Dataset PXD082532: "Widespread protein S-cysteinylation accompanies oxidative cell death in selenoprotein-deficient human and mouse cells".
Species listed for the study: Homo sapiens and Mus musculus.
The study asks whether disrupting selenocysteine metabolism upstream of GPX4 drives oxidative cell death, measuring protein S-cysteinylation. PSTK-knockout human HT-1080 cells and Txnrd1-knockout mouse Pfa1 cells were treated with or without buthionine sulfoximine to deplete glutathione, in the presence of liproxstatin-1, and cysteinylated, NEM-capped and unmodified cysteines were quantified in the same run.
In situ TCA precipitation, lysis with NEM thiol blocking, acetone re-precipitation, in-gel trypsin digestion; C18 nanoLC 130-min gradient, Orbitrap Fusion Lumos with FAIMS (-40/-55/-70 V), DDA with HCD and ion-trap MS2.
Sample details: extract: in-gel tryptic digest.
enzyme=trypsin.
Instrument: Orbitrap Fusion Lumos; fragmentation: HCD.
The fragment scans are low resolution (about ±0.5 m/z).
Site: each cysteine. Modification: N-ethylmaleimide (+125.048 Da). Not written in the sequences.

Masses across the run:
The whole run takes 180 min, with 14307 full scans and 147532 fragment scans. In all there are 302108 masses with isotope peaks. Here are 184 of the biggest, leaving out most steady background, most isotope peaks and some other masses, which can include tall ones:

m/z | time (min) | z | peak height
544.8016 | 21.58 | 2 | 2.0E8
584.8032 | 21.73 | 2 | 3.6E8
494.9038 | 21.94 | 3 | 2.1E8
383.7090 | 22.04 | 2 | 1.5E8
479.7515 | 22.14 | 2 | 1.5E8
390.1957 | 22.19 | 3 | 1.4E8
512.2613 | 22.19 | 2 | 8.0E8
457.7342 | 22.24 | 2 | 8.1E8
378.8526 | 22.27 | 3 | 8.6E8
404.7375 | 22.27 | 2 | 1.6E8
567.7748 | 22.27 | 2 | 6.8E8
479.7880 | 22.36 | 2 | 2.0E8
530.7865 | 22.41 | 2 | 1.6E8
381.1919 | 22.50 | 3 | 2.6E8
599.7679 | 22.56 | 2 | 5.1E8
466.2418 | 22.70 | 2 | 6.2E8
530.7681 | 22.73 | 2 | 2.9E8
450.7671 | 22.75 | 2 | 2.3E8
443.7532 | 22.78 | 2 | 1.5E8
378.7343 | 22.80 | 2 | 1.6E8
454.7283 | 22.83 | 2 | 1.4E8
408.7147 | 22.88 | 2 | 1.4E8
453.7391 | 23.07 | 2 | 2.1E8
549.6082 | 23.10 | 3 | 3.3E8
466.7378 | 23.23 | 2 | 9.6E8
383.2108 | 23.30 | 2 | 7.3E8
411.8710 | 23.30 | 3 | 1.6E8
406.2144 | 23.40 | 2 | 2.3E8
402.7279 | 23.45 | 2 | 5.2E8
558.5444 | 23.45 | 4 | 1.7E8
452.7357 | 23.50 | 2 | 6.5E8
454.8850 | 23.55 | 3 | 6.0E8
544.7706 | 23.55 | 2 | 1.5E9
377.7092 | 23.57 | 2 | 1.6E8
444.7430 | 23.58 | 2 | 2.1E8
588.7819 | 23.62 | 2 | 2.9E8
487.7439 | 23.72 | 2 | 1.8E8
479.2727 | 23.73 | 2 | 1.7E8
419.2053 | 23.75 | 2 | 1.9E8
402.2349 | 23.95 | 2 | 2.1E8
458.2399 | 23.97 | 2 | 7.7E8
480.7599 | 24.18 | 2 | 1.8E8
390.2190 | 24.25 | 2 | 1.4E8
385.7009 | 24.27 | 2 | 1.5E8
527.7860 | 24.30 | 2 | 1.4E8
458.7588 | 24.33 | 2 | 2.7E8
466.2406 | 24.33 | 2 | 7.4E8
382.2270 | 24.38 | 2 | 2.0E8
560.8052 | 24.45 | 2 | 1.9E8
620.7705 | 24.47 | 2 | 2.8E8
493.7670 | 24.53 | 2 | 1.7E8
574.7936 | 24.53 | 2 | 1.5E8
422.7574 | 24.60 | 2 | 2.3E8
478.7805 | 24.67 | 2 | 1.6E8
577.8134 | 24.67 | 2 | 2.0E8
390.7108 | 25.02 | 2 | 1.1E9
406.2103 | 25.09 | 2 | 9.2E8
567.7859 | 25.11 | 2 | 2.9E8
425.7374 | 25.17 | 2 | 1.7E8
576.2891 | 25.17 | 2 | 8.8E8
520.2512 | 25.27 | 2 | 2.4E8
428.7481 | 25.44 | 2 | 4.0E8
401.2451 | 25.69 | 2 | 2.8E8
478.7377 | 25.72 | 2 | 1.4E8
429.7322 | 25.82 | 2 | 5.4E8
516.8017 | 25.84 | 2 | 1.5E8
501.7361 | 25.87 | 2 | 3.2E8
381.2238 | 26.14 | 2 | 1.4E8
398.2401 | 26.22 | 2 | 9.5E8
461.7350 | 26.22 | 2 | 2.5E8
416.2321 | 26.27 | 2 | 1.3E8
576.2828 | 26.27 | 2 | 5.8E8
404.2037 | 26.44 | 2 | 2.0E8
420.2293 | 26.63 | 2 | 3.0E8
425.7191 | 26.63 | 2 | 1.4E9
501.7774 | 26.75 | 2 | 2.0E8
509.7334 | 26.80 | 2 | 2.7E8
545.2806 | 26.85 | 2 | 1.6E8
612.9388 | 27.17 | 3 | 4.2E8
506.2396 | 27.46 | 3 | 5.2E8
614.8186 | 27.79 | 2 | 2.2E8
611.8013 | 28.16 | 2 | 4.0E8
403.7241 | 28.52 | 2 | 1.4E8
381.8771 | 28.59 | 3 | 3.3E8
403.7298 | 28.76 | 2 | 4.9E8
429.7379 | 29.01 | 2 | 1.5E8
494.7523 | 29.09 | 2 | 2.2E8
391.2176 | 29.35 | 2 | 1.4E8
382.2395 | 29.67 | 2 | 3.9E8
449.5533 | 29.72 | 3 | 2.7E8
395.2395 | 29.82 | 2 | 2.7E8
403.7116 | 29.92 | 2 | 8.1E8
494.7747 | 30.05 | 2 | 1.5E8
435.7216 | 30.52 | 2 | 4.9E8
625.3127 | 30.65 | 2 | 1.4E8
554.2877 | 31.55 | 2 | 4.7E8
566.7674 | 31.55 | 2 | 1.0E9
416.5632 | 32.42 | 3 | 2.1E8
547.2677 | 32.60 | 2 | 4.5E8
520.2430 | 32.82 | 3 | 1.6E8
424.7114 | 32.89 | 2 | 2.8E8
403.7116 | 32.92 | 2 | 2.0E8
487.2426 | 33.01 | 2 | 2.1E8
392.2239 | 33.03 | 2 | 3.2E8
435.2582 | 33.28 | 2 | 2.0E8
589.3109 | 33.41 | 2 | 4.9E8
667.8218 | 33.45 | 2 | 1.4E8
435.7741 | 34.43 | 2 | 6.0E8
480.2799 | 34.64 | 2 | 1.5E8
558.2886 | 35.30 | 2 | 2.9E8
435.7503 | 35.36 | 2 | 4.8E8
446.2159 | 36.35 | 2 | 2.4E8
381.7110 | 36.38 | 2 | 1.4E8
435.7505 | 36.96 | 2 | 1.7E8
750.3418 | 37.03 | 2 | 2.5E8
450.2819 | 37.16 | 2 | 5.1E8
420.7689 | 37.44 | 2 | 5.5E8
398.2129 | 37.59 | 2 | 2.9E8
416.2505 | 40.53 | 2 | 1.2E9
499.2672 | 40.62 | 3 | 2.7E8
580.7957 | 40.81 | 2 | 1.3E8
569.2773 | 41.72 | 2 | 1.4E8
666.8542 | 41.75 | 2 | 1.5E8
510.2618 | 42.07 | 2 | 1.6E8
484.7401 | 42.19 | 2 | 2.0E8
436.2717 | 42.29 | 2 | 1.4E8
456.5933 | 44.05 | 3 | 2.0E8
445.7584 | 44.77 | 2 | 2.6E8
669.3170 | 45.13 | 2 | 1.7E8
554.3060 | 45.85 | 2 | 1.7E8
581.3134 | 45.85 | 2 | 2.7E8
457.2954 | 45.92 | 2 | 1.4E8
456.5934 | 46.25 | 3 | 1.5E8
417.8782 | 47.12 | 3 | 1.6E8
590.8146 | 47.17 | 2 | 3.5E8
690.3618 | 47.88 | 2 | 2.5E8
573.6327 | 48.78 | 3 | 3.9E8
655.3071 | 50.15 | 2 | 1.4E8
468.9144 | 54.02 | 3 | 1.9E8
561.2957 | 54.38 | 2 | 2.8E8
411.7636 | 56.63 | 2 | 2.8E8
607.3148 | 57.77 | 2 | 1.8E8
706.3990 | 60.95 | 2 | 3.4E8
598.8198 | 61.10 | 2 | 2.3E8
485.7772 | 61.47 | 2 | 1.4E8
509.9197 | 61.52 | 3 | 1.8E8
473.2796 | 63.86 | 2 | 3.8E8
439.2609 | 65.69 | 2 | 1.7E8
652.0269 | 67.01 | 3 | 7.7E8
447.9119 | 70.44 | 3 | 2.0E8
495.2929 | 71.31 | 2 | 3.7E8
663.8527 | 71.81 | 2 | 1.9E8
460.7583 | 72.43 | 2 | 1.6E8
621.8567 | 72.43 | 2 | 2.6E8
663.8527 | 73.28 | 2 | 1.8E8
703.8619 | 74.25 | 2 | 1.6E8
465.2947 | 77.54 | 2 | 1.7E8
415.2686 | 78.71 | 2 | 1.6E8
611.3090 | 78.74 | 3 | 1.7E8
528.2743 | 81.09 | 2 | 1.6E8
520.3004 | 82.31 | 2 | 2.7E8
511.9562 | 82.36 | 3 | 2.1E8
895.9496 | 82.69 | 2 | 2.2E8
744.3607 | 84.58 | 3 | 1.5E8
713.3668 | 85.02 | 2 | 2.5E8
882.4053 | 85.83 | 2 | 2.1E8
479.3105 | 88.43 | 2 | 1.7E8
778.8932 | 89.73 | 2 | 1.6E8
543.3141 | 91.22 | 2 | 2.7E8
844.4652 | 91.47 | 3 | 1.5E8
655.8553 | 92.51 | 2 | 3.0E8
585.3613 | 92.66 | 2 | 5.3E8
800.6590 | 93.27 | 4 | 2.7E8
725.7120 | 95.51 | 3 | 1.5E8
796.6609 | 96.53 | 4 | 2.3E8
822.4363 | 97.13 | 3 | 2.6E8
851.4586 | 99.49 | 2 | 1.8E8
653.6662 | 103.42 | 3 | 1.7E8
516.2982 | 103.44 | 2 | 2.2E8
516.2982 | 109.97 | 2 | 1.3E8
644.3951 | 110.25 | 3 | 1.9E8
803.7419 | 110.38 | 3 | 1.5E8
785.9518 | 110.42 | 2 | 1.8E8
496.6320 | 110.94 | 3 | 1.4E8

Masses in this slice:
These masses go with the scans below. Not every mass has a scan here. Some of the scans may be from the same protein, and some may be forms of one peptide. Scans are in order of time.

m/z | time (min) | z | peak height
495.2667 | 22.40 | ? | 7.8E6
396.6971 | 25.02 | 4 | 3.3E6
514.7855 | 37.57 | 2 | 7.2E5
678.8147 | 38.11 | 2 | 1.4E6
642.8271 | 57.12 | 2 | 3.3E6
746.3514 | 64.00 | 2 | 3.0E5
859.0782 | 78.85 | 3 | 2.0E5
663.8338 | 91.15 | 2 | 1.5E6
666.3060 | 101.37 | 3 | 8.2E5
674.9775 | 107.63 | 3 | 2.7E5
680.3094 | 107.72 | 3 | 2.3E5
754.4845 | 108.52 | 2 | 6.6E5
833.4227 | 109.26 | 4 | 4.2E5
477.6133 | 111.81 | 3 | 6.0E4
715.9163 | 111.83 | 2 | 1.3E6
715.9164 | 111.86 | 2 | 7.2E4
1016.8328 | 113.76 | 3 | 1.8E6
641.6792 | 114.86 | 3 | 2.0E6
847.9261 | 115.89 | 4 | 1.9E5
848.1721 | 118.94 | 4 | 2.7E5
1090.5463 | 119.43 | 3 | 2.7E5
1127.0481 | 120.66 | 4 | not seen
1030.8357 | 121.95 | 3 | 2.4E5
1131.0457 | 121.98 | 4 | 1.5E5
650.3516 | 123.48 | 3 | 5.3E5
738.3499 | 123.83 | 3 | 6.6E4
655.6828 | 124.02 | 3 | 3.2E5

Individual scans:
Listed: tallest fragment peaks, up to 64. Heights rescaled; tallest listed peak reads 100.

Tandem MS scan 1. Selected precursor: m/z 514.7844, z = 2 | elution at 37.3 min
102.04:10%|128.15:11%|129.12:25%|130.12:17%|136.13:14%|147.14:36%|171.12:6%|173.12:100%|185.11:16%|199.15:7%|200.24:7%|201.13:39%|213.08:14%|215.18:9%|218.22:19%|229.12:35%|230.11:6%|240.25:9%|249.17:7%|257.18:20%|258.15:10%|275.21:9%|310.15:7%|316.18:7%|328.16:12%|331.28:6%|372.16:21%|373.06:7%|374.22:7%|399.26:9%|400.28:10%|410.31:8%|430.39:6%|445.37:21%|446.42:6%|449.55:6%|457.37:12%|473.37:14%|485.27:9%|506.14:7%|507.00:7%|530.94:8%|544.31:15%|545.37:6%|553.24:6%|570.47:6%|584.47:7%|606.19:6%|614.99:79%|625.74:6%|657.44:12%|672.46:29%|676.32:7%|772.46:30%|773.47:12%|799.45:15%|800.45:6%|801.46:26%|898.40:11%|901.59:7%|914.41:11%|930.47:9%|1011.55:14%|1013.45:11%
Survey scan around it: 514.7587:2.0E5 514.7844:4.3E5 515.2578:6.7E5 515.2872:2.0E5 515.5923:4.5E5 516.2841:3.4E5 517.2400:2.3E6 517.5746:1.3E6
Peak labels:
147.14,y1 +K
275.21,y2 +Q
374.22,y3 +V
445.37,y4 +A
544.31,y5 +V
657.44,y6 +I
772.46,y7 +D
901.59,y8 +E
128.15,b1 +[Delta:H(2)C(2)]-T
257.18,b2 +E
372.16,b3 +D
485.27,b4 +I
129.12,y1-H2O
229.12,a2
373.06,b3 M+1
446.42,y4 M+1
545.37,y5 M+1
773.47,y7 M+1
Leading candidate: [Delta:H(2)C(2)]-TEDIVAVQK, highly likely, 85%
Protein: Neprilysin (MME, P08473, Homo sapiens)

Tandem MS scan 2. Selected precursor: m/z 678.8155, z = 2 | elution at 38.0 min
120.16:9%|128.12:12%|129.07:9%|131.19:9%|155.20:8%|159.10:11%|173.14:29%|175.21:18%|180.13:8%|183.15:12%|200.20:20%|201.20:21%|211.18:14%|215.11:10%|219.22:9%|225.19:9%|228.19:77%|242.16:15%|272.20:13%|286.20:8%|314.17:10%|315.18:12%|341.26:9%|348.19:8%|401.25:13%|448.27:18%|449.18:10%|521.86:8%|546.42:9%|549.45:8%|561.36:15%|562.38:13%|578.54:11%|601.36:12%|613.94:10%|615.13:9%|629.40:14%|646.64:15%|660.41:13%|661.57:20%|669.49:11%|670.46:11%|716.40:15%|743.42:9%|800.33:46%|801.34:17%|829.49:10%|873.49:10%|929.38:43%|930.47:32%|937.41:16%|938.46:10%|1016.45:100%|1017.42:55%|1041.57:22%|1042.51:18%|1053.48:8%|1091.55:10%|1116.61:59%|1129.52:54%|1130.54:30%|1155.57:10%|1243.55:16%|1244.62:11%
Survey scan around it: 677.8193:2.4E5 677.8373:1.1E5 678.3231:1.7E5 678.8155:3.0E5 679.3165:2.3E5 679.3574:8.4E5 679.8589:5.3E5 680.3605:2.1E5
Peak labels:
175.21,y1 +R
401.25,y3 +PE
629.40,y4 +C
743.42,y5 +N
800.33,y6 +G
929.38,y7 +E
1016.45,y8 +S
1129.52,y9 +I
1243.55,y10 +N
228.19,b2 +IN
341.26,b3 +I
1053.48,b9
286.20,y2-H2O
211.18,b2-NH3
200.20,a2
801.34,y6 M+1
930.47,y7 M+1
1017.42,y8 M+1
1130.54,y9 M+1
1244.62,y10 M+1
Leading candidate: INISEGNCPER, almost certain, 99%
Protein: Poly(rC)-binding protein 1 (PCBP1, Q15365, Homo sapiens) (or a close relative)

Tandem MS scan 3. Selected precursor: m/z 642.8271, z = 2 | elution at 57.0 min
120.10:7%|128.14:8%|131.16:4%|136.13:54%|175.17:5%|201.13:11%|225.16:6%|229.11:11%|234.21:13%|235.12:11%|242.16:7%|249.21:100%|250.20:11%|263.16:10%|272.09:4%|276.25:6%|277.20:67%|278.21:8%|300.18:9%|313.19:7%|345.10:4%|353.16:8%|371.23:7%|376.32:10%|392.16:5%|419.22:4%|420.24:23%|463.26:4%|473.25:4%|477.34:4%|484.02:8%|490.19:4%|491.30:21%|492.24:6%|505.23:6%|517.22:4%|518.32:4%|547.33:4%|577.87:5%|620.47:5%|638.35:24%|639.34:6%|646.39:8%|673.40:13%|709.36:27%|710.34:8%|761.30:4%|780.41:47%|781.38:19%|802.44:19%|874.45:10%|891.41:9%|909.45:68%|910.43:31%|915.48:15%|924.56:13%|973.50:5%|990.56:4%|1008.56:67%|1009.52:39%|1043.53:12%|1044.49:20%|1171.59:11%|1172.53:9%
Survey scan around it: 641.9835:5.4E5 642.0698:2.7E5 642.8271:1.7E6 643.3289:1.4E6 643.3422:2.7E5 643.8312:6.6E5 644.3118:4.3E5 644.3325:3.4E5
Peak labels:
234.21,y2 +SK
420.24,y4 +GE
491.30,y5 +A
638.35,y6 +F
709.36,y7 +A
780.41,y8 +A
909.45,y9 +E
1008.56,y10 +V
1171.59,y11 +Y
277.20,b2 +LY
376.32,b3 +V
505.23,b4 +E
473.25,y5-H2O
620.47,y6-H2O
891.41,y9-H2O
990.56,y10-H2O
249.21,a2
477.34,a4
120.10,immonium F
136.13,immonium Y
492.24,y5 M+1
639.34,y6 M+1
710.34,y7 M+1
781.38,y8 M+1
910.43,y9 M+1
1009.52,y10 M+1
1172.53,y11 M+1
Leading candidate: LYVEAAFAGESK, almost certain, 99%
Protein: Neprilysin (MME, P08473, Homo sapiens)

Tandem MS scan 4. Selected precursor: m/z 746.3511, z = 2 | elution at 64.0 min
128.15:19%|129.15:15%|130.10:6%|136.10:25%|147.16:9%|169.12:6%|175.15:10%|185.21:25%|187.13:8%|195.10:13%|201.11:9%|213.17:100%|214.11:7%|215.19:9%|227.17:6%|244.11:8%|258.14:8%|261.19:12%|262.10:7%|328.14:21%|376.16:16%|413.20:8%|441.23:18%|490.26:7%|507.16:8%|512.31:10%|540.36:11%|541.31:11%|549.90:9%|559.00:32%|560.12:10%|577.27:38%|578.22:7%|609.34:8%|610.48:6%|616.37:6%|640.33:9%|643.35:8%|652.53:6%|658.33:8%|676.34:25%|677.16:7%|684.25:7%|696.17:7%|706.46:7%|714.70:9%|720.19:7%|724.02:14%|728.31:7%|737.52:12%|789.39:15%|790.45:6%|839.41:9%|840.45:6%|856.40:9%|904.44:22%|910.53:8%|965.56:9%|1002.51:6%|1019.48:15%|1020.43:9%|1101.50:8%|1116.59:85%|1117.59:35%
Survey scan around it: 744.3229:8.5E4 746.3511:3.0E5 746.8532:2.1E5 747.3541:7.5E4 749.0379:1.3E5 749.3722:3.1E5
Peak labels:
147.16,y1 +K
261.19,y2 +N
490.26,y4 +ND
577.27,y5 +S
676.34,y6 +V
789.39,y7 +I
904.44,y8 +D
1019.48,y9 +D
1116.59,y10 +P
559.00,y10++
640.33,y11++ +Y
213.17,b2 +[Acetyl]-IG
1002.51,b9
244.11,y2-NH3
658.33,y6-H2O
549.90,y10-H2O++
195.10,b2-H2O
128.15,a1
185.21,a2
376.16,y3 or b3
737.52,precursor-H2O++
136.10,immonium Y
578.22,y5 M+1
677.16,y6 M+1
790.45,y7 M+1
1020.43,y9 M+1
1117.59,y10 M+1
Leading candidate: [Acetyl]-IGYPDDIVSNDNK, more likely than not, 75%
Protein: Neprilysin (MME, P08473, Homo sapiens), if the peptide is right

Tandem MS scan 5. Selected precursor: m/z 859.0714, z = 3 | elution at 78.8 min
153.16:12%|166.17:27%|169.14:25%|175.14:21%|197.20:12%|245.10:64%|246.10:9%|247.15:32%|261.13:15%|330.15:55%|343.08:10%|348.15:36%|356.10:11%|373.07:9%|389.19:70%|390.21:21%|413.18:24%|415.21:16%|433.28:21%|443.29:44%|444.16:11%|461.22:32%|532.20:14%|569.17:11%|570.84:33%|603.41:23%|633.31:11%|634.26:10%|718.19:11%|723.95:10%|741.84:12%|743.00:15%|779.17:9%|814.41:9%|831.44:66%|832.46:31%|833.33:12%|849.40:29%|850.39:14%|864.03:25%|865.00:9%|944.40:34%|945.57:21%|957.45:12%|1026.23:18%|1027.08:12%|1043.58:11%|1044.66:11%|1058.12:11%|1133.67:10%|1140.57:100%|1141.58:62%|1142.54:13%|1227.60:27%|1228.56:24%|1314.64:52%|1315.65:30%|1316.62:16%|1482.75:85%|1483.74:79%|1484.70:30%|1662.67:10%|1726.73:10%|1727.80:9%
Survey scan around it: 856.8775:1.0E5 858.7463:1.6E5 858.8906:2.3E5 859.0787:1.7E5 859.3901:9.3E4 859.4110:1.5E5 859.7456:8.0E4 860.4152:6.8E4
Peak labels:
175.14,y1 +R
532.20,y5
603.41,y6 +A
831.44,y7 +C
944.40,y8 +I
1043.58,y9 +V
1140.57,y10 +P
570.84,y10++
1227.60,y11 +S
1314.64,y12 +S
1482.75,y14 +PA
741.84,y14++
1726.73,y16 +PM[Oxidation]
1058.12,y19++ +PYQ
247.15,b2 +VM[Oxidation]
348.15,b3 +T
461.22,b4 +I
849.40,b7 +PYQ
814.41,y7-NH3
330.15,b3-H2O
443.29,b4-H2O
433.28,a4
864.03,y16++ or b16-H2O++
444.16,b4-H2O M+1
832.46,y7 M+1
850.39,b7 M+1
945.57,y8 M+1
1141.58,y10 M+1
1228.56,y11 M+1
1315.65,y12 M+1
1483.74,y14 M+1
1727.80,y16 M+1
Leading candidate: VM[Oxidation]TIPYQPM[Oxidation]PASSPVICAGGQDR, almost certain, 99%
Protein: Poly(rC)-binding protein 1 (PCBP1, Q15365, Homo sapiens)

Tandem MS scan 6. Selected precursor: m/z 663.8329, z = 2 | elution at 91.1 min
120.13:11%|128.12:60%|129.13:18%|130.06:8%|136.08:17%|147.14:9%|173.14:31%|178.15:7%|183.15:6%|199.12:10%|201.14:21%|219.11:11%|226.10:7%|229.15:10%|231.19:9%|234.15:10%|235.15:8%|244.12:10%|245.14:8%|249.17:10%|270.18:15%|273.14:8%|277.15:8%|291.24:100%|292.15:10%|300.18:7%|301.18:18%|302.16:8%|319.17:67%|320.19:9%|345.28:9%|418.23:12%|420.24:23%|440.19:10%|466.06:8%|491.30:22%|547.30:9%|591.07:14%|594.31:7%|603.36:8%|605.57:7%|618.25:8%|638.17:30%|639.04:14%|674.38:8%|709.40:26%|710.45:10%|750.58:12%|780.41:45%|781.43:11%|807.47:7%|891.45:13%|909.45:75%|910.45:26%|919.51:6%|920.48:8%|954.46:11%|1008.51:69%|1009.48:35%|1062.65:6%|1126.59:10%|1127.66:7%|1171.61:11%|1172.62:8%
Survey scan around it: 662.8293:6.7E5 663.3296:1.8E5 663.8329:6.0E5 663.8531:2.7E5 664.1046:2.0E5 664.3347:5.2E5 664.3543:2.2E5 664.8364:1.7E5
Relative to scan 3, the neutral mass is about 42.01 Da heavier. Shared peaks include scan 3's y4, y5, y6, y7, y8, y9, y10 and y11. Moved by the same mass: scan 3's b2 to 319.17, b3 to 418.23, b4 to 547.30.
Peak labels:
147.14,y1 +K
234.15,y2 +S
420.24,y4 +GE
491.30,y5 +A
638.17,y6 +F
709.40,y7 +A
780.41,y8 +A
909.45,y9 +E
1008.51,y10 +V
1171.61,y11 +Y
319.17,b2 +[Acetyl]-LY
418.23,b3 +V
547.30,b4 +E
618.25,b5 +A
891.45,y9-H2O
301.18,b2-H2O
128.12,a1
291.24,a2
120.13,immonium F
136.08,immonium Y
639.04,y6 M+1
710.45,y7 M+1
781.43,y8 M+1
910.45,y9 M+1
1009.48,y10 M+1
1172.62,y11 M+1
Leading candidate: [Acetyl]-LYVEAAFAGESK, more likely than not, 65%
Protein: Neprilysin (MME, P08473, Homo sapiens), if the peptide is right

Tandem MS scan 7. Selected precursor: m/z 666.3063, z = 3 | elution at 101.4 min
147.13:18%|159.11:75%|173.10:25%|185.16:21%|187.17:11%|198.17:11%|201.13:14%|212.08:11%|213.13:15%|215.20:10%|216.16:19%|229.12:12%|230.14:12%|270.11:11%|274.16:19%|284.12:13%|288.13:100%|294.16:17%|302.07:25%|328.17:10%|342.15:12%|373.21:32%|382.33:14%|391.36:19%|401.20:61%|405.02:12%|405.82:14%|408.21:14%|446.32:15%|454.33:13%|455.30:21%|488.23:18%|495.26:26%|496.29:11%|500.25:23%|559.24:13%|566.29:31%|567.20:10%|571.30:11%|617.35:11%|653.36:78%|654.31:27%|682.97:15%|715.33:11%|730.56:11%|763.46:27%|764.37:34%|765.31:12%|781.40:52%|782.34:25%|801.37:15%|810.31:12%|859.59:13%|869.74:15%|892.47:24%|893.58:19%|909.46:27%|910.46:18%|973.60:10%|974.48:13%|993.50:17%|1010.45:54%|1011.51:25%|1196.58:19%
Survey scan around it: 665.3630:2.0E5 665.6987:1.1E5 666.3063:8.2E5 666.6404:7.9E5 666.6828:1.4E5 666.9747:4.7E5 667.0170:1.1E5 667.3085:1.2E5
Peak labels:
147.13,y1 +K
294.16,y2 +F
408.21,y3 +N
495.26,y4 +S
566.29,y5 +A
653.36,y6 +S
781.40,y7 +Q
909.46,y8 +Q
455.30,y8++
1010.45,y9 +T
1196.58,y10 +W
173.10,b2 +DG
288.13,b3 +D
401.20,b4 +L
500.25,b5 +V
801.37,b7 +DW
764.37,y7-NH3
892.47,y8-NH3
993.50,y9-NH3
682.97,y11-H2O++
270.11,b3-H2O
373.21,a4
159.11,immonium W
496.29,y4 M+1
567.20,y5 M+1
654.31,y6 M+1
765.31,y7-NH3 M+1
782.34,y7 M+1
910.46,y8 M+1
1011.51,y9 M+1
Leading candidate: DGDLVDWWTQQSASNFK, almost certain, 99%
Protein: Neprilysin (MME, P08473, Homo sapiens)

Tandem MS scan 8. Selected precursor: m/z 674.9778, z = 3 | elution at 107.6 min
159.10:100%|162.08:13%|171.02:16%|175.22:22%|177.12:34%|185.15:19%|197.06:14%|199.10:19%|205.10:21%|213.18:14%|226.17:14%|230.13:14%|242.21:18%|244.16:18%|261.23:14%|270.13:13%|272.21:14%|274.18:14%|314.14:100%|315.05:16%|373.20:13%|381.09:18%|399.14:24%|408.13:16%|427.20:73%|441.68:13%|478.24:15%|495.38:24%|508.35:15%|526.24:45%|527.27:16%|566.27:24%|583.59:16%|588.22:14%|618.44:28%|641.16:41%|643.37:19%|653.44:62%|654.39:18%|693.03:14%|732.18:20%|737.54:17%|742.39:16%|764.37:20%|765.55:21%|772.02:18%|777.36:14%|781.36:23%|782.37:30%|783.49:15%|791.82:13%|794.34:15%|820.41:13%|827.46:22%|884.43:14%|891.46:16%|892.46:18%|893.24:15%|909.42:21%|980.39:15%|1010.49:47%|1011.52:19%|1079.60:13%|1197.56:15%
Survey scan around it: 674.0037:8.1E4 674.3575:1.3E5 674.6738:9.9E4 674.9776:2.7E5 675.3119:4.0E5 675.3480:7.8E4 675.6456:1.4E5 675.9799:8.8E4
Against scan 7, this peptide measures about 26.01 Da heavier. Shared peaks include that scan's y3, y4, y5, y6, y7, y8 and y9. Shifted by that mass: that scan's b2 to 199.10, b3 to 314.14, b4 to 427.20, b5 to 526.24, b7 to 827.46.
Peak labels:
408.13,y3 +NFK
495.38,y4 +S
566.27,y5 +A
653.44,y6 +S
781.36,y7 +Q
909.42,y8 +Q
1010.49,y9 +T
199.10,b2 +[Delta:H(2)C(2)]-DG
314.14,b3 +D
427.20,b4 +L
526.24,b5 +V
641.16,b6 +D
827.46,b7 +W
478.24,y4-NH3
764.37,y7-NH3
891.46,y8-H2O
892.46,y8-NH3
171.02,a2
159.10,immonium W
527.27,b5 M+1
654.39,y6 M+1
1011.52,y9 M+1
Leading candidate: [Delta:H(2)C(2)]-DGDLVDWWTQQSASNFK, highly likely, 90%
Protein: Neprilysin (MME, P08473, Homo sapiens)

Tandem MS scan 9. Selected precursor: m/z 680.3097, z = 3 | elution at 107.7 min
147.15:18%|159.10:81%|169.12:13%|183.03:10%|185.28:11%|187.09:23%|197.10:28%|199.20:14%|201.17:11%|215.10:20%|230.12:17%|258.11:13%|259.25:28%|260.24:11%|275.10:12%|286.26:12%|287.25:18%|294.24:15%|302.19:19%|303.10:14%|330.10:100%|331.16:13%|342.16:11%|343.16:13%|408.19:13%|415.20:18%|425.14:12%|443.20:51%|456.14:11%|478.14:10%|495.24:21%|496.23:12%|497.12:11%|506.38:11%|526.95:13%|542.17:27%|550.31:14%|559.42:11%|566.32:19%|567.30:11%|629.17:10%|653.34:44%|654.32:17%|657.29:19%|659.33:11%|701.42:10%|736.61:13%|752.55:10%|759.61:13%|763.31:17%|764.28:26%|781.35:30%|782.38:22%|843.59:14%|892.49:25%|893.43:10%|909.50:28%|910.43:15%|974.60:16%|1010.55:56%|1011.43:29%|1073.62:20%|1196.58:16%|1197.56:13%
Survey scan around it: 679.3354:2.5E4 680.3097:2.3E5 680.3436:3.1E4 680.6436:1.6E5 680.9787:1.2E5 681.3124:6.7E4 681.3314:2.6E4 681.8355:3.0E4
Against scan 7, the neutral mass is about 42.01 Da heavier. Shared peaks include that scan's y3, y4, y5, y6, y7, y8, y9 and y10. Moved by the same mass: that scan's b2 to 215.10, b3 to 330.10, b4 to 443.20, b5 to 542.17.
Peak labels:
147.15,y1 +K
294.24,y2 +F
408.19,y3 +N
495.24,y4 +S
566.32,y5 +A
653.34,y6 +S
781.35,y7 +Q
909.50,y8 +Q
1010.55,y9 +T
1196.58,y10 +W
215.10,b2 +[Acetyl]-DG
330.10,b3 +D
443.20,b4 +L
542.17,b5 +V
657.29,b6 +D
197.10,b2-H2O
425.14,b4-H2O
187.09,a2
302.19,a3
415.20,a4
159.10,immonium W
654.32,y6 M+1
910.43,y8 M+1
1011.43,y9 M+1
1197.56,y10 M+1
Leading candidate: [Acetyl]-DGDLVDWWTQQSASNFK, highly likely, 85%
Protein: Neprilysin (MME, P08473, Homo sapiens)

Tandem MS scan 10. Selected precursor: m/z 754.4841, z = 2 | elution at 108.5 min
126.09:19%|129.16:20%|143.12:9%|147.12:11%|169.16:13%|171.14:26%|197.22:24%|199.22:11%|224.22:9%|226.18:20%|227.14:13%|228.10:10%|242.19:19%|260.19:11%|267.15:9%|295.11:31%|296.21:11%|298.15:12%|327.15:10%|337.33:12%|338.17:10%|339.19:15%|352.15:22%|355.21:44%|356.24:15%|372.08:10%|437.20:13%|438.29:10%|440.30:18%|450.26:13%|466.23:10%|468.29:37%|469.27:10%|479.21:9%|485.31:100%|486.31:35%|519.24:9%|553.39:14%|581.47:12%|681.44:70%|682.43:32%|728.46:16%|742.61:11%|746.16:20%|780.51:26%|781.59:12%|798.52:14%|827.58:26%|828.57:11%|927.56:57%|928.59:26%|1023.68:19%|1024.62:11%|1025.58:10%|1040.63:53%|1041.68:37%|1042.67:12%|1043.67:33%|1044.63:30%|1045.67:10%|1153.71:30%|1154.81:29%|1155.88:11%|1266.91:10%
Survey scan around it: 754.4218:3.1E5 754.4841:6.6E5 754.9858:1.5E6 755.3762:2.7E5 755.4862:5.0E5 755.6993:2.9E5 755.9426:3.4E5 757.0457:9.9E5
Peak labels:
147.12,y1 +K
260.19,y2 +L
485.31,y4 +PQ
681.44,y6 +PV
780.51,y7 +V
927.56,y8 +F
1040.63,y9 +I
1153.71,y10 +I
1266.91,y11 +I
171.14,b1 +[Acetyl]-K
242.19,b2 +A
355.21,b3 +I
468.29,b4 +I
581.47,b5 +I
728.46,b6 +F
827.58,b7 +V
1023.68,b9 +PV
129.16,y1-H2O
224.22,b2-H2O
450.26,b4-H2O
143.12,a1
327.15,a3
440.30,a4
553.39,a5
356.24,b3 M+1
469.27,b4 M+1
486.31,y4 M+1
682.43,y6 M+1
781.59,y7 M+1
828.57,b7 M+1
928.59,y8 M+1
1024.62,b9 M+1
1041.68,y9 M+1
Leading candidate: [Acetyl]-KAIIIFVPVPQLK, more likely than not, 80%
Protein: Small ribosomal subunit protein eS7 (RPS7, P62081, Homo sapiens), if the peptide is right

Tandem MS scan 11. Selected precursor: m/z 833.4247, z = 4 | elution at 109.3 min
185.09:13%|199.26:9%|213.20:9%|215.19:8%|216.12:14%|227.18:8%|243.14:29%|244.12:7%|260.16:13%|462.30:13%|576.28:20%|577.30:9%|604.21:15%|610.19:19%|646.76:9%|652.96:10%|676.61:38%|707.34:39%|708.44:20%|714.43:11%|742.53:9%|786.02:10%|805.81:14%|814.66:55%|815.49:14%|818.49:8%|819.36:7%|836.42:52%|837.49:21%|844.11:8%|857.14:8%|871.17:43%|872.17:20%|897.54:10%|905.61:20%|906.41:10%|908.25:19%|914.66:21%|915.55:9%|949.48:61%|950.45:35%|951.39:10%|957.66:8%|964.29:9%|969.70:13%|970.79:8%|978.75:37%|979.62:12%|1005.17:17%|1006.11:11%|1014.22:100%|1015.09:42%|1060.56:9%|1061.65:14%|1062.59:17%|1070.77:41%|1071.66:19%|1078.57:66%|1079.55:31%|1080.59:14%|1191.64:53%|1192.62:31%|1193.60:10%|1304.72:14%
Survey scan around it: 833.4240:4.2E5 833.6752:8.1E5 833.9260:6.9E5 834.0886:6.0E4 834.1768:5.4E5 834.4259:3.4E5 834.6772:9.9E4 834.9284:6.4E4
Peak labels:
260.16,y2 +LK
462.30,y4 +SD
576.28,y5 +N
707.34,y6 +M
836.42,y7 +E
949.48,y8 +L
1191.64,y10 +LE
1304.72,y11 +L
908.25,y24+++
213.20,b2 +IV
742.53,b13++
786.02,b14++ +S
814.66,b15++ +G
871.17,b16++ +I
914.66,b17++ +S
610.19,b17+++
978.75,b18++ +Q
1014.22,b19++ +A
676.61,b19+++
1070.77,b20++ +L
905.61,b17-H2O++
969.70,b18-H2O++
1005.17,b19-H2O++
185.09,a2
652.96,y11++ or b18+++
1060.56,b10-H2O or y9-H2O
1061.65,b20-H2O++ or b10-NH3
1078.57,y9 or b10
577.30,y5 M+1
708.44,y6 M+1
837.49,y7 M+1
950.45,y8 M+1
1192.62,y10 M+1
Leading candidate: IVKPNGEKPDEFESGISQALLELEMNSDLK, almost certain, 99%
Protein: Small ribosomal subunit protein eS7 (RPS7, P62081, Homo sapiens)

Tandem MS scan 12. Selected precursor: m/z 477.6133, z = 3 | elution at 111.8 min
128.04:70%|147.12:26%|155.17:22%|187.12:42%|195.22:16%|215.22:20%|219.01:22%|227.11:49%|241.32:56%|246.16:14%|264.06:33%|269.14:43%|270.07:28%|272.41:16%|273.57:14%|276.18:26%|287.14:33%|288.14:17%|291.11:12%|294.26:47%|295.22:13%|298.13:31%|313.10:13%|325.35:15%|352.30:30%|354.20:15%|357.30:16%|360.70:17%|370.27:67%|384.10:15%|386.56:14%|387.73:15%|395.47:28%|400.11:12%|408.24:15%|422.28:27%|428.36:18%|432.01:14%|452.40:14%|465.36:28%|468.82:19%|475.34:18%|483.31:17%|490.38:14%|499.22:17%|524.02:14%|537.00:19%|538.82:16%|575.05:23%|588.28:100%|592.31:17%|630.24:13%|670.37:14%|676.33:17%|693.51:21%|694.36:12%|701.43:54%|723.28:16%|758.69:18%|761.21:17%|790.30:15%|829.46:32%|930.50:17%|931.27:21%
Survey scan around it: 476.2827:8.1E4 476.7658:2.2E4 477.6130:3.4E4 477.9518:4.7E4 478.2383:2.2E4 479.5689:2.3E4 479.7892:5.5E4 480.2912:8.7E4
Peak labels:
147.12,y1 +K
294.26,y2 +F
592.31,y5 +NAI
693.51,y6 +T
269.14,b2 +[Acetyl]-II
370.27,b3 +T
483.31,b4 +L
276.18,y2-H2O
352.30,b3-H2O
465.36,b4-H2O
360.70,b7-H2O++
128.04,a1
241.32,a2
694.36,y6 M+1
Leading candidate: [Acetyl]-IITLTGPTNAIFK, highly likely, 90%
Protein: Poly(rC)-binding protein 1 (PCBP1, Q15365, Homo sapiens)

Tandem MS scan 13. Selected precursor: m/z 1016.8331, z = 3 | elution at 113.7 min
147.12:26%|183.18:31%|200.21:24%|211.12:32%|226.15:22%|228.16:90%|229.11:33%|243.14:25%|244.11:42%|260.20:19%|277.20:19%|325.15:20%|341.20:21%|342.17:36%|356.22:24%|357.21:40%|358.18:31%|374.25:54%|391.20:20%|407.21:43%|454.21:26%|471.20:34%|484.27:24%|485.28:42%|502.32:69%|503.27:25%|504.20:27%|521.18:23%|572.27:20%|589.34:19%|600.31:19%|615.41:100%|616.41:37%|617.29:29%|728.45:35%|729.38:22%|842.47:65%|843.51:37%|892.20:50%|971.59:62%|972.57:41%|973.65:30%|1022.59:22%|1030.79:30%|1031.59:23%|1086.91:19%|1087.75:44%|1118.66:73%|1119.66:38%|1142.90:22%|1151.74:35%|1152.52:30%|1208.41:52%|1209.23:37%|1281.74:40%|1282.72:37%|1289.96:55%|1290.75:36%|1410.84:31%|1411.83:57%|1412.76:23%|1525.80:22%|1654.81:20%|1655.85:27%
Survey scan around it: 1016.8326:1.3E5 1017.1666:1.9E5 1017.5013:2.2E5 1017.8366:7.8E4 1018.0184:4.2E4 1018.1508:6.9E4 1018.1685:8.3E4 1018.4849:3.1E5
Peak labels:
147.12,y1 +K
260.20,y2 +L
374.25,y3 +N
502.32,y4 +Q
615.41,y5 +I
728.45,y6 +I
842.47,y7 +N
971.59,y8 +E
1118.66,y9 +F
1281.74,y10 +Y
1410.84,y11 +E
1525.80,y12 +D
1654.81,y13 +E
892.20,y14++ +K
1030.79,y16++ +NY
1086.91,y17++ +L
1151.74,y18++ +E
1208.41,y19++ +L
1289.96,y20++ +Y
228.16,b2 +LN
342.17,b3 +N
471.20,b4 +E
356.22,y3-H2O
484.27,y4-H2O
211.12,b2-NH3
325.15,b3-NH3
454.21,b4-NH3
200.21,a2
503.27,y4 M+1
616.41,y5 M+1
843.51,y7 M+1
972.57,y8 M+1
1119.66,y9 M+1
1282.72,y10 M+1
Leading candidate: LNNEYLELNYKEDEYFENIIQNLK, almost certain, 99%
Protein: Neprilysin (MME, P08473, Homo sapiens)

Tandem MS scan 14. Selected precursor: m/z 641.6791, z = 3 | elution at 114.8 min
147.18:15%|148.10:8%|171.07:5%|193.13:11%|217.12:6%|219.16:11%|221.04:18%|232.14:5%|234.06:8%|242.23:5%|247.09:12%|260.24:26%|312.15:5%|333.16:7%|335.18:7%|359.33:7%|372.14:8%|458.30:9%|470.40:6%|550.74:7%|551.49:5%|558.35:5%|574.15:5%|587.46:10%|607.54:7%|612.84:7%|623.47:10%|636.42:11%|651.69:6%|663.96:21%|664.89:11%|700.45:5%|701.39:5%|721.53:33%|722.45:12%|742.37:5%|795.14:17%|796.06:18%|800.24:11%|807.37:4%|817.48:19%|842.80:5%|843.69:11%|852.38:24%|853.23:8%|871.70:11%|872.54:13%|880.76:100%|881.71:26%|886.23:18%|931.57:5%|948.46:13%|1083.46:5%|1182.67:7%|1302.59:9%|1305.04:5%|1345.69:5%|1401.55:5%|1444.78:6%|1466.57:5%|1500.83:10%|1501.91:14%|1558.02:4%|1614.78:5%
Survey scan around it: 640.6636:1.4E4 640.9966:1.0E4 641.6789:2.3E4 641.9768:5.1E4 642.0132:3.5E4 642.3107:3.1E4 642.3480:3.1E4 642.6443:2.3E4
Peak labels:
147.18,y1 +K
260.24,y2 +L
359.33,y3 +V
458.30,y4 +V
587.46,y5 +E
700.45,y6 +L
550.74,y9++ +RDE
607.54,y10++ +L
663.96,y11++ +I
721.53,y12++ +D
795.14,y13++ +F
852.38,y14++ +N
880.76,y15++ +G
221.04,b2 +YG
335.18,b3 +N
242.23,y2-H2O
871.70,y15-H2O++
193.13,a2
Leading candidate: YGNFDILRDELEVVLK, almost certain, 99%
Protein: Neprilysin (MME, P08473, Homo sapiens)

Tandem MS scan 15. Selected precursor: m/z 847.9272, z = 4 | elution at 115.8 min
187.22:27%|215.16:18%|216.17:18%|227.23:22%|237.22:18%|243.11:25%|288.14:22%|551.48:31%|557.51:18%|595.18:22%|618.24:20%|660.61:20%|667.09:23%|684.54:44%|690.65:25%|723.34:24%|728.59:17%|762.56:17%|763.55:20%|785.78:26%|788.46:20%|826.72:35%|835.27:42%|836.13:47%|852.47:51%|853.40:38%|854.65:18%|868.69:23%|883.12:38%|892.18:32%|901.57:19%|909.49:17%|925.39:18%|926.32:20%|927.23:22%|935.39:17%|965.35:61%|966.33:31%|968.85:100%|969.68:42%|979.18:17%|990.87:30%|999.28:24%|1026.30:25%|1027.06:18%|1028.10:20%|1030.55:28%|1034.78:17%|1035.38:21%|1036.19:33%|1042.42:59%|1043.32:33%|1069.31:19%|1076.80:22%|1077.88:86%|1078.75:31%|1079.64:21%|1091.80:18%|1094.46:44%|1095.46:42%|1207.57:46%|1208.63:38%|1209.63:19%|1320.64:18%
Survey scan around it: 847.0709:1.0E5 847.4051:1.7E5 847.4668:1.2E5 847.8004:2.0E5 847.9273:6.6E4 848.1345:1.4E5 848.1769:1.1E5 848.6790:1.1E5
Peak labels: -
Leading candidate: none found

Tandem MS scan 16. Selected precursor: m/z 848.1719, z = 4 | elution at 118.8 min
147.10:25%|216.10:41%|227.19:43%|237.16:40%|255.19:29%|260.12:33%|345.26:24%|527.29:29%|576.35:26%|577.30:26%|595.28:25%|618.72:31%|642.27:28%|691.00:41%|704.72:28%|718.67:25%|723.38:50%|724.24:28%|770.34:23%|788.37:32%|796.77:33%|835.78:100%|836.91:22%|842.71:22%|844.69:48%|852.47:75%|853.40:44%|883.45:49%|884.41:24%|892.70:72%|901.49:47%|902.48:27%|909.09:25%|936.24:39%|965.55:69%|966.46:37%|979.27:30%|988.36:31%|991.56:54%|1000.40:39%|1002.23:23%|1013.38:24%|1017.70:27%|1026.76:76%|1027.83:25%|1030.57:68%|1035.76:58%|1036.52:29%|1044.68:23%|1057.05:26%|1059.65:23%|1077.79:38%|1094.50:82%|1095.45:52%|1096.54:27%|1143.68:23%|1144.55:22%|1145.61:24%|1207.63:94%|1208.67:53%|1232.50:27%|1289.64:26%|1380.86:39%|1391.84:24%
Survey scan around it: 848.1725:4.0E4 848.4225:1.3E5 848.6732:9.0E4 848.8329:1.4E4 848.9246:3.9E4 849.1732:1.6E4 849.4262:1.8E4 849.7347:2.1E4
Peak labels:
147.10,y1 +K
260.12,y2 +L
576.35,y5 +NSD
723.38,y6 +M[Oxidation]
852.47,y7 +E
965.55,y8 +L
1094.50,y9 +E
1207.63,y10 +L
1391.84,y12 +AL
835.78,b15++
892.70,b16++ +I
936.24,b17++ +S
1000.40,b18++ +Q
1035.76,b19++ +A
691.00,b19+++
577.30,b5-H2O
724.24,y6 M+1
853.40,y7 M+1
966.46,y8 M+1
1095.45,y9 M+1
1208.67,y10 M+1
Leading candidate: [Carbamyl]-IVKPNGEKPDEFESGISQALLELEM[Oxidation]NSDLK, about even, 40%
Protein: Small ribosomal subunit protein eS7 (RPS7, P62081, Homo sapiens), if the peptide is right

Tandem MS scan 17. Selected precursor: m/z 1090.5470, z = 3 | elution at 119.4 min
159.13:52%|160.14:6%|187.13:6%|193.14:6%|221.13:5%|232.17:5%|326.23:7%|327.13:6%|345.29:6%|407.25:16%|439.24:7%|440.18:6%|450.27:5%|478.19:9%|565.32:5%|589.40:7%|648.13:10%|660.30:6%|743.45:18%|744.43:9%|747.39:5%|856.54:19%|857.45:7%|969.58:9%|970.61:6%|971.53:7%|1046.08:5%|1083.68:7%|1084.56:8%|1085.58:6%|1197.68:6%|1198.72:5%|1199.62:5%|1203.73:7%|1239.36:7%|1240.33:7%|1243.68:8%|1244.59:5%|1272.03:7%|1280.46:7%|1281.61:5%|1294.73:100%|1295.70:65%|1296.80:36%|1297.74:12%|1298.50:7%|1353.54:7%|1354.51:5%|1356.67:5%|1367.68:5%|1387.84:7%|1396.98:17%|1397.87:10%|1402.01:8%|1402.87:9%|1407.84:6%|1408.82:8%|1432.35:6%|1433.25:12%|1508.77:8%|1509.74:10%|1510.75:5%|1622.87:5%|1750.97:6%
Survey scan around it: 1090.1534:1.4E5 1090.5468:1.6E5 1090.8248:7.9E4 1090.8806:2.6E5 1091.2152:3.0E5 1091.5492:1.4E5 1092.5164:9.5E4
Peak labels:
232.17,y2 +GR
345.29,y3 +I
743.45,y6 +GCI
856.54,y7 +I
969.58,y8 +L
1083.68,y9 +N
1197.68,y10 +N
1294.73,y11 +P
648.13,y11++
1407.84,y12 +I
1508.77,y13 +T
1750.97,y15 +EL
1203.73,y21++
1239.36,y22++ +A
1396.98,y25++ +SLD
1432.35,y26++ +A
221.13,b2 +GY
407.25,b3 +W
478.19,b4 +A
565.32,b5 +S
1281.61,b12
1387.84,y25-H2O++
660.30,b6-H2O
193.14,a2
450.27,a4
159.13,immonium W
744.43,y6 M+1
857.45,y7 M+1
970.61,y8 M+1
1295.70,y11 M+1
Leading candidate: GYWASLDASTQTTHELTIPNNLIGCIIGR, almost certain, 99%
Protein: Poly(rC)-binding protein 1 (PCBP1, Q15365, Homo sapiens)

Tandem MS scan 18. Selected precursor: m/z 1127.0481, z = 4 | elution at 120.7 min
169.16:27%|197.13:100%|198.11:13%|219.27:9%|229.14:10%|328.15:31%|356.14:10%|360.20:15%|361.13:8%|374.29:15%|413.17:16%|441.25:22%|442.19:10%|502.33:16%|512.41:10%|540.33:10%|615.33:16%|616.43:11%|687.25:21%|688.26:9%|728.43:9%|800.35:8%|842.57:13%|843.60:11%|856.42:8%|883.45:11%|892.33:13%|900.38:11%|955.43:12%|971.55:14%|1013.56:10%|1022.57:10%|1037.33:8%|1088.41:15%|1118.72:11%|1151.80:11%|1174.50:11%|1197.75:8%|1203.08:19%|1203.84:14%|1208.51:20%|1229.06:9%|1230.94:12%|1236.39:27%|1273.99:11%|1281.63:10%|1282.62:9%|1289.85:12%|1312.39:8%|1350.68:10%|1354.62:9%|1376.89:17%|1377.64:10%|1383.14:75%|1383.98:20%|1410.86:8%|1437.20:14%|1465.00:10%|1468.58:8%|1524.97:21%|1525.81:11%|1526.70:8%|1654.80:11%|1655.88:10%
Against scan 13, this peptide measures about 1456.69 Da heavier. Recurring here: scan 13's y8, y9, y10, y11, y13, y18++, y19++ and y20++.
Peak labels:
374.29,y3 +NLK
502.33,y4 +Q
615.33,y5 +I
728.43,y6 +I
842.57,y7 +N
971.55,y8 +E
1118.72,y9 +F
1281.63,y10 +Y
1410.86,y11 +E
1654.80,y13 +ED
1151.80,y18++
1208.51,y19++ +L
1289.85,y20++ +Y
1354.62,y21++ +E
1468.58,y23++ +NN
1524.97,y24++ +L
1203.08,y29+++
1383.14,y34+++
1437.20,y35+++ +Y
197.13,b2 +[Delta:H(2)C(2)]-IG
360.20,b3 +Y
687.25,b6 +PDD
800.35,b7 +I
169.16,a2
688.26,b6 M+1
1282.62,y10 M+1
1655.88,y13 M+1
Leading candidate: [Delta:H(2)C(2)]-IGYPDDIVSNDNKLNNEYLELNYKEDEYFENIIQNLK, highly likely, 90%
Protein: Neprilysin (MME, P08473, Homo sapiens)

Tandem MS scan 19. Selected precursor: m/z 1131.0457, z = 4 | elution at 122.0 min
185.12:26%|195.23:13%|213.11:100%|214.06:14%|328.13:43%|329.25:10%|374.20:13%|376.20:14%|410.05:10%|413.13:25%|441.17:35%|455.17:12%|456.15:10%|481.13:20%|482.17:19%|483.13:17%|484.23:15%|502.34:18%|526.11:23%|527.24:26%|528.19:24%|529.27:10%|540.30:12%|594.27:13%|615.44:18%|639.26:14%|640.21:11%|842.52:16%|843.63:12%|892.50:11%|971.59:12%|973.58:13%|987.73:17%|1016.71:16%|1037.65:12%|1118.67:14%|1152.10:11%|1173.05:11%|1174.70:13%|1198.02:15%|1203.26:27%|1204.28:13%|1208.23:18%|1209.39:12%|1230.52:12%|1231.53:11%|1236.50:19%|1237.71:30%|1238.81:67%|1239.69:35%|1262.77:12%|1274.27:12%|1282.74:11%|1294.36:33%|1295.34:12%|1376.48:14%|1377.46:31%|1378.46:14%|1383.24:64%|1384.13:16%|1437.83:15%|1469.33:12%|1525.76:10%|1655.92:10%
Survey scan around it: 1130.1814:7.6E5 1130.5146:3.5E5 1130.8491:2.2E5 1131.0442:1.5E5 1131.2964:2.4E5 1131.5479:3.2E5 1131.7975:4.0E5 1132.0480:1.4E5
Peak labels:
374.20,y3 +NLK
502.34,y4 +Q
615.44,y5 +I
842.52,y7 +NI
971.59,y8 +E
1118.67,y9 +F
1525.76,y12 +DEY
1208.23,y19++
1203.26,y29+++
213.11,b2 +[Acetyl]-IG
376.20,b3 +Y
195.23,b2-H2O
455.17,b4-H2O
185.12,a2
Leading candidate: [Acetyl]-IGYPDDIVSNDNKLNNEYLELNYKEDEYFENIIQNLK, about even, 40%
Protein: Neprilysin (MME, P08473, Homo sapiens), if the peptide is right

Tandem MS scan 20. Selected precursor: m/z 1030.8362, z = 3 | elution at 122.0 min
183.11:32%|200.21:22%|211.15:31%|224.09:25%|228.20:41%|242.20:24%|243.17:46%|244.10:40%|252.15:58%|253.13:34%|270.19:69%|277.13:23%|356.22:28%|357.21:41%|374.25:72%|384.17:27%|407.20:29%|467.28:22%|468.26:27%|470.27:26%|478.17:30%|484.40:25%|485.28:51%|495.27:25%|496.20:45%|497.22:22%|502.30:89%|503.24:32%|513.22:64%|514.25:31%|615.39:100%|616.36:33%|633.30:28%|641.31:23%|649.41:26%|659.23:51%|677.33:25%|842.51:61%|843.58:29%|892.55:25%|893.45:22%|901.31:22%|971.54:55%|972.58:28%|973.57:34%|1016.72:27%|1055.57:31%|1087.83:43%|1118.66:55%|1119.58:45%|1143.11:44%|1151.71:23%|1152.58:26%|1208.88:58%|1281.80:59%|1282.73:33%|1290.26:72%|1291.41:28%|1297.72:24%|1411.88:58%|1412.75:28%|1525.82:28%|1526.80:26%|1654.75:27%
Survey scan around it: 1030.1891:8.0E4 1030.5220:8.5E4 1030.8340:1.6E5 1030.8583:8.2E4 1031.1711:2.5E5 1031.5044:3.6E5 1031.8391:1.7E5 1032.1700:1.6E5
Peak labels: -
Leading candidate: none found

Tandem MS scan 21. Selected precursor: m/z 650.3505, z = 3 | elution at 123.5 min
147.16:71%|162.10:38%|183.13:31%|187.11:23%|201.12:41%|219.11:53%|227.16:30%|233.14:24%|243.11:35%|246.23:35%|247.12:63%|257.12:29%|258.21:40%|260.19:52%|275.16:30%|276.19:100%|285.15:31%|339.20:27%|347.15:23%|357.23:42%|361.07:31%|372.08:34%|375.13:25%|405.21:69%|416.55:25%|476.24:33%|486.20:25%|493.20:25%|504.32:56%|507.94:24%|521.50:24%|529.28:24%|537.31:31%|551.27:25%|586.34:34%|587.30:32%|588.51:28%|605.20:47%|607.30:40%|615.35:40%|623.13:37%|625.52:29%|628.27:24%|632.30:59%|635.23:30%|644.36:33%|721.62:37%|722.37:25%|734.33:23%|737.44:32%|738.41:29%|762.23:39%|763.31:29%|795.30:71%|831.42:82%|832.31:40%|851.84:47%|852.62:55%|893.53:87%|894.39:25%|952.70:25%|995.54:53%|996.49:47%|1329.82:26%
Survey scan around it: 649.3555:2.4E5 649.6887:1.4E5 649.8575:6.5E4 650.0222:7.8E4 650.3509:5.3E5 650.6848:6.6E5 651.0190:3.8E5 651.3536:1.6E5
Against scan 14, the neutral mass is about 26.01 Da heavier. Recurring here: scan 14's y1, y2, y10++, y12++ and y13++. Shifted by that mass: scan 14's b2 to 247.12, b3 to 361.07.
Peak labels:
147.16,y1 +K
260.19,y2 +L
551.27,y9++
607.30,y10++ +L
721.62,y12++ +DI
795.30,y13++ +F
851.84,y14++ +N
247.12,b2 +[Delta:H(2)C(2)]-YG
361.07,b3 +N
623.13,b5 +FD
625.52,b10++
831.42,b7-H2O
162.10,a1
219.11,a2
644.36,precursor-H2O+++
832.31,b7-H2O M+1
Leading candidate: [Delta:H(2)C(2)]-YGNFDILRDELEVVLK, highly likely, 85%
Protein: Neprilysin (MME, P08473, Homo sapiens)

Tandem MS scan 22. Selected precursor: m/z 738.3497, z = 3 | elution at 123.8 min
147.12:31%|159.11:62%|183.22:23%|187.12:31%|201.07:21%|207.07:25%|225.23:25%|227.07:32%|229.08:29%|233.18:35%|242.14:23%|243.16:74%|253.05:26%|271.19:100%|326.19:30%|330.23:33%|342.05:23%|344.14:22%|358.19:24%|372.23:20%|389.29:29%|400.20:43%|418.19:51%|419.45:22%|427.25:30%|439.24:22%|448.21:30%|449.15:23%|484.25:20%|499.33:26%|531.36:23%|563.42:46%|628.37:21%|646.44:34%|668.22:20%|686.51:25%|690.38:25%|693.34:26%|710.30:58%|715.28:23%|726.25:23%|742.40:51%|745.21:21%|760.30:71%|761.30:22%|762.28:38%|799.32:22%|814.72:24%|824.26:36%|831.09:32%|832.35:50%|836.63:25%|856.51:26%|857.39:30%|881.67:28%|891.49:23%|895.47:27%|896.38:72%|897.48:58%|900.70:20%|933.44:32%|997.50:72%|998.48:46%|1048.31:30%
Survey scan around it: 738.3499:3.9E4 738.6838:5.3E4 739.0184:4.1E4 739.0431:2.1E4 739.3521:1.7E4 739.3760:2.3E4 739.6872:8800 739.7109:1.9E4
Peak labels:
147.12,y1 +K
448.21,y4 +AET
563.42,y5 +D
710.30,y6 +M[Oxidation]
896.38,y7 +W
997.50,y8 +T
499.33,y8++
271.19,b2 +[Acetyl]-EV
418.19,b3 +F
531.36,b4 +I
760.30,b6 +QT
253.05,b2-H2O
400.20,b3-H2O
742.40,b6-H2O
856.51,b7-NH3
243.16,a2
159.11,immonium W
761.30,b6 M+1
998.48,y8 M+1
Leading candidate: [Acetyl]-EVFIQTLDDLTWM[Oxidation]DAETK, more likely than not, 80%
Protein: Neprilysin (MME, P08473, Homo sapiens), if the peptide is right

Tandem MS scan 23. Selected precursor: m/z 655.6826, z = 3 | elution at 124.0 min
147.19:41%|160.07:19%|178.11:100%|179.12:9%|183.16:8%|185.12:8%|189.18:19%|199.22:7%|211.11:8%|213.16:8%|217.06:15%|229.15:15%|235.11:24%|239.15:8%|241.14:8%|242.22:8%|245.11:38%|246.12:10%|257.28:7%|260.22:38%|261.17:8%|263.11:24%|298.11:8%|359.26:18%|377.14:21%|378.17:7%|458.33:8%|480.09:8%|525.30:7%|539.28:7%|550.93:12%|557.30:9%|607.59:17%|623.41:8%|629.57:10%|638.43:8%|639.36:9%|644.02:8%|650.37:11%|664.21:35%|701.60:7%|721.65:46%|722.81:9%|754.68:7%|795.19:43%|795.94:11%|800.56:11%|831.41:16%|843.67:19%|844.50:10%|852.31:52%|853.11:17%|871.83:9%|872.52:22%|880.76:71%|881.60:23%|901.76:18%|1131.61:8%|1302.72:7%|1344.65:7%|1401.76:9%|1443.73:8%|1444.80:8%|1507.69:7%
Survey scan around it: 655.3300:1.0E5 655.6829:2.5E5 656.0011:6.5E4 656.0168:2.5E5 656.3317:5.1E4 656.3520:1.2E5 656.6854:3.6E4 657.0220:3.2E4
Relative to scan 14, the neutral mass is about 42.01 Da heavier. Recurring here: scan 14's y4, y9++, y10++, y11++, y12++, y13++, y14++ and y15++. Shifted by that mass: scan 14's b2 to 263.11, b3 to 377.14.
Peak labels:
147.19,y1 +K
260.22,y2 +L
359.26,y3 +V
458.33,y4 +V
550.93,y9++
607.59,y10++ +L
664.21,y11++ +I
721.65,y12++ +D
795.19,y13++ +F
852.31,y14++ +N
880.76,y15++ +G
263.11,b2 +[Acetyl]-YG
377.14,b3 +N
189.18,b3++
639.36,b5 +FD
1507.69,b12
754.68,b12++
245.11,b2-H2O
178.11,a1
235.11,a2
378.17,b3 M+1
Leading candidate: [Acetyl]-YGNFDILRDELEVVLK, more likely than not, 80%
Protein: Neprilysin (MME, P08473, Homo sapiens), if the peptide is right

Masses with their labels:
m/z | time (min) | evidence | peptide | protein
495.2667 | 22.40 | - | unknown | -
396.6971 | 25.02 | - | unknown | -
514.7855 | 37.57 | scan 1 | [Delta:H(2)C(2)]-TEDIVAVQK | MME
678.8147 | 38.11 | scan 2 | INISEGNCPER | PCBP1 (or a close relative)
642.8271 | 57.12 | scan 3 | LYVEAAFAGESK | MME
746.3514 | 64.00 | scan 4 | [Acetyl]-IGYPDDIVSNDNK (uncertain) | MME, if the peptide is right
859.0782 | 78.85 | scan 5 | VM[Oxidation]TIPYQPM[Oxidation]PASSPVICAGGQDR | PCBP1
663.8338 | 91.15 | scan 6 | [Acetyl]-LYVEAAFAGESK (uncertain) | MME, if the peptide is right
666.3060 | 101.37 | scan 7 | DGDLVDWWTQQSASNFK | MME
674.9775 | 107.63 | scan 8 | [Delta:H(2)C(2)]-DGDLVDWWTQQSASNFK | MME
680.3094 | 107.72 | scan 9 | [Acetyl]-DGDLVDWWTQQSASNFK | MME
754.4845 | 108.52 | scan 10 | [Acetyl]-KAIIIFVPVPQLK (uncertain) | RPS7, if the peptide is right
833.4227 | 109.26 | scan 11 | IVKPNGEKPDEFESGISQALLELEMNSDLK | RPS7
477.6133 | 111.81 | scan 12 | [Acetyl]-IITLTGPTNAIFK | PCBP1
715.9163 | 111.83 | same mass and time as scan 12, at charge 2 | [Acetyl]-IITLTGPTNAIFK | PCBP1
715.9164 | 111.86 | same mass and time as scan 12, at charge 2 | [Acetyl]-IITLTGPTNAIFK | PCBP1
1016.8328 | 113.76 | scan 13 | LNNEYLELNYKEDEYFENIIQNLK | MME
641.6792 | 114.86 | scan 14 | YGNFDILRDELEVVLK | MME
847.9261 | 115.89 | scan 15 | unknown | -
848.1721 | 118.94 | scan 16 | [Carbamyl]-IVKPNGEKPDEFESGISQALLELEM[Oxidation]NSDLK (only a guess) | RPS7, if the peptide is right
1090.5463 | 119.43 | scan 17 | GYWASLDASTQTTHELTIPNNLIGCIIGR | PCBP1
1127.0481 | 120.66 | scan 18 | [Delta:H(2)C(2)]-IGYPDDIVSNDNKLNNEYLELNYKEDEYFENIIQNLK | MME
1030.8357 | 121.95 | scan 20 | unknown | -
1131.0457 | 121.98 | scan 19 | [Acetyl]-IGYPDDIVSNDNKLNNEYLELNYKEDEYFENIIQNLK (only a guess) | MME, if the peptide is right
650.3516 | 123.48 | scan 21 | [Delta:H(2)C(2)]-YGNFDILRDELEVVLK | MME
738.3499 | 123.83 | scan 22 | [Acetyl]-EVFIQTLDDLTWM[Oxidation]DAETK (uncertain) | MME, if the peptide is right
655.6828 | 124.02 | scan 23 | [Acetyl]-YGNFDILRDELEVVLK (uncertain) | MME, if the peptide is right

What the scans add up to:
- Scans 1, 3, 7, 8, 9, 13, 14, 18 and 21: 6 peptides of Neprilysin (MME, P08473, Homo sapiens). These scans cover residues 104-119, 127-135, 426-437, 480-516 and 600-616 of its 750 residues. Scans 4, 6, 19, 22 and 23 may belong here too.
- Scans 2, 5, 12 and 17: 4 peptides of Poly(rC)-binding protein 1 (PCBP1, Q15365, Homo sapiens). These scans cover residues 47-70, 178-200 and 269-297 of its 356 residues. 1 of the peptides could also come from a close relative.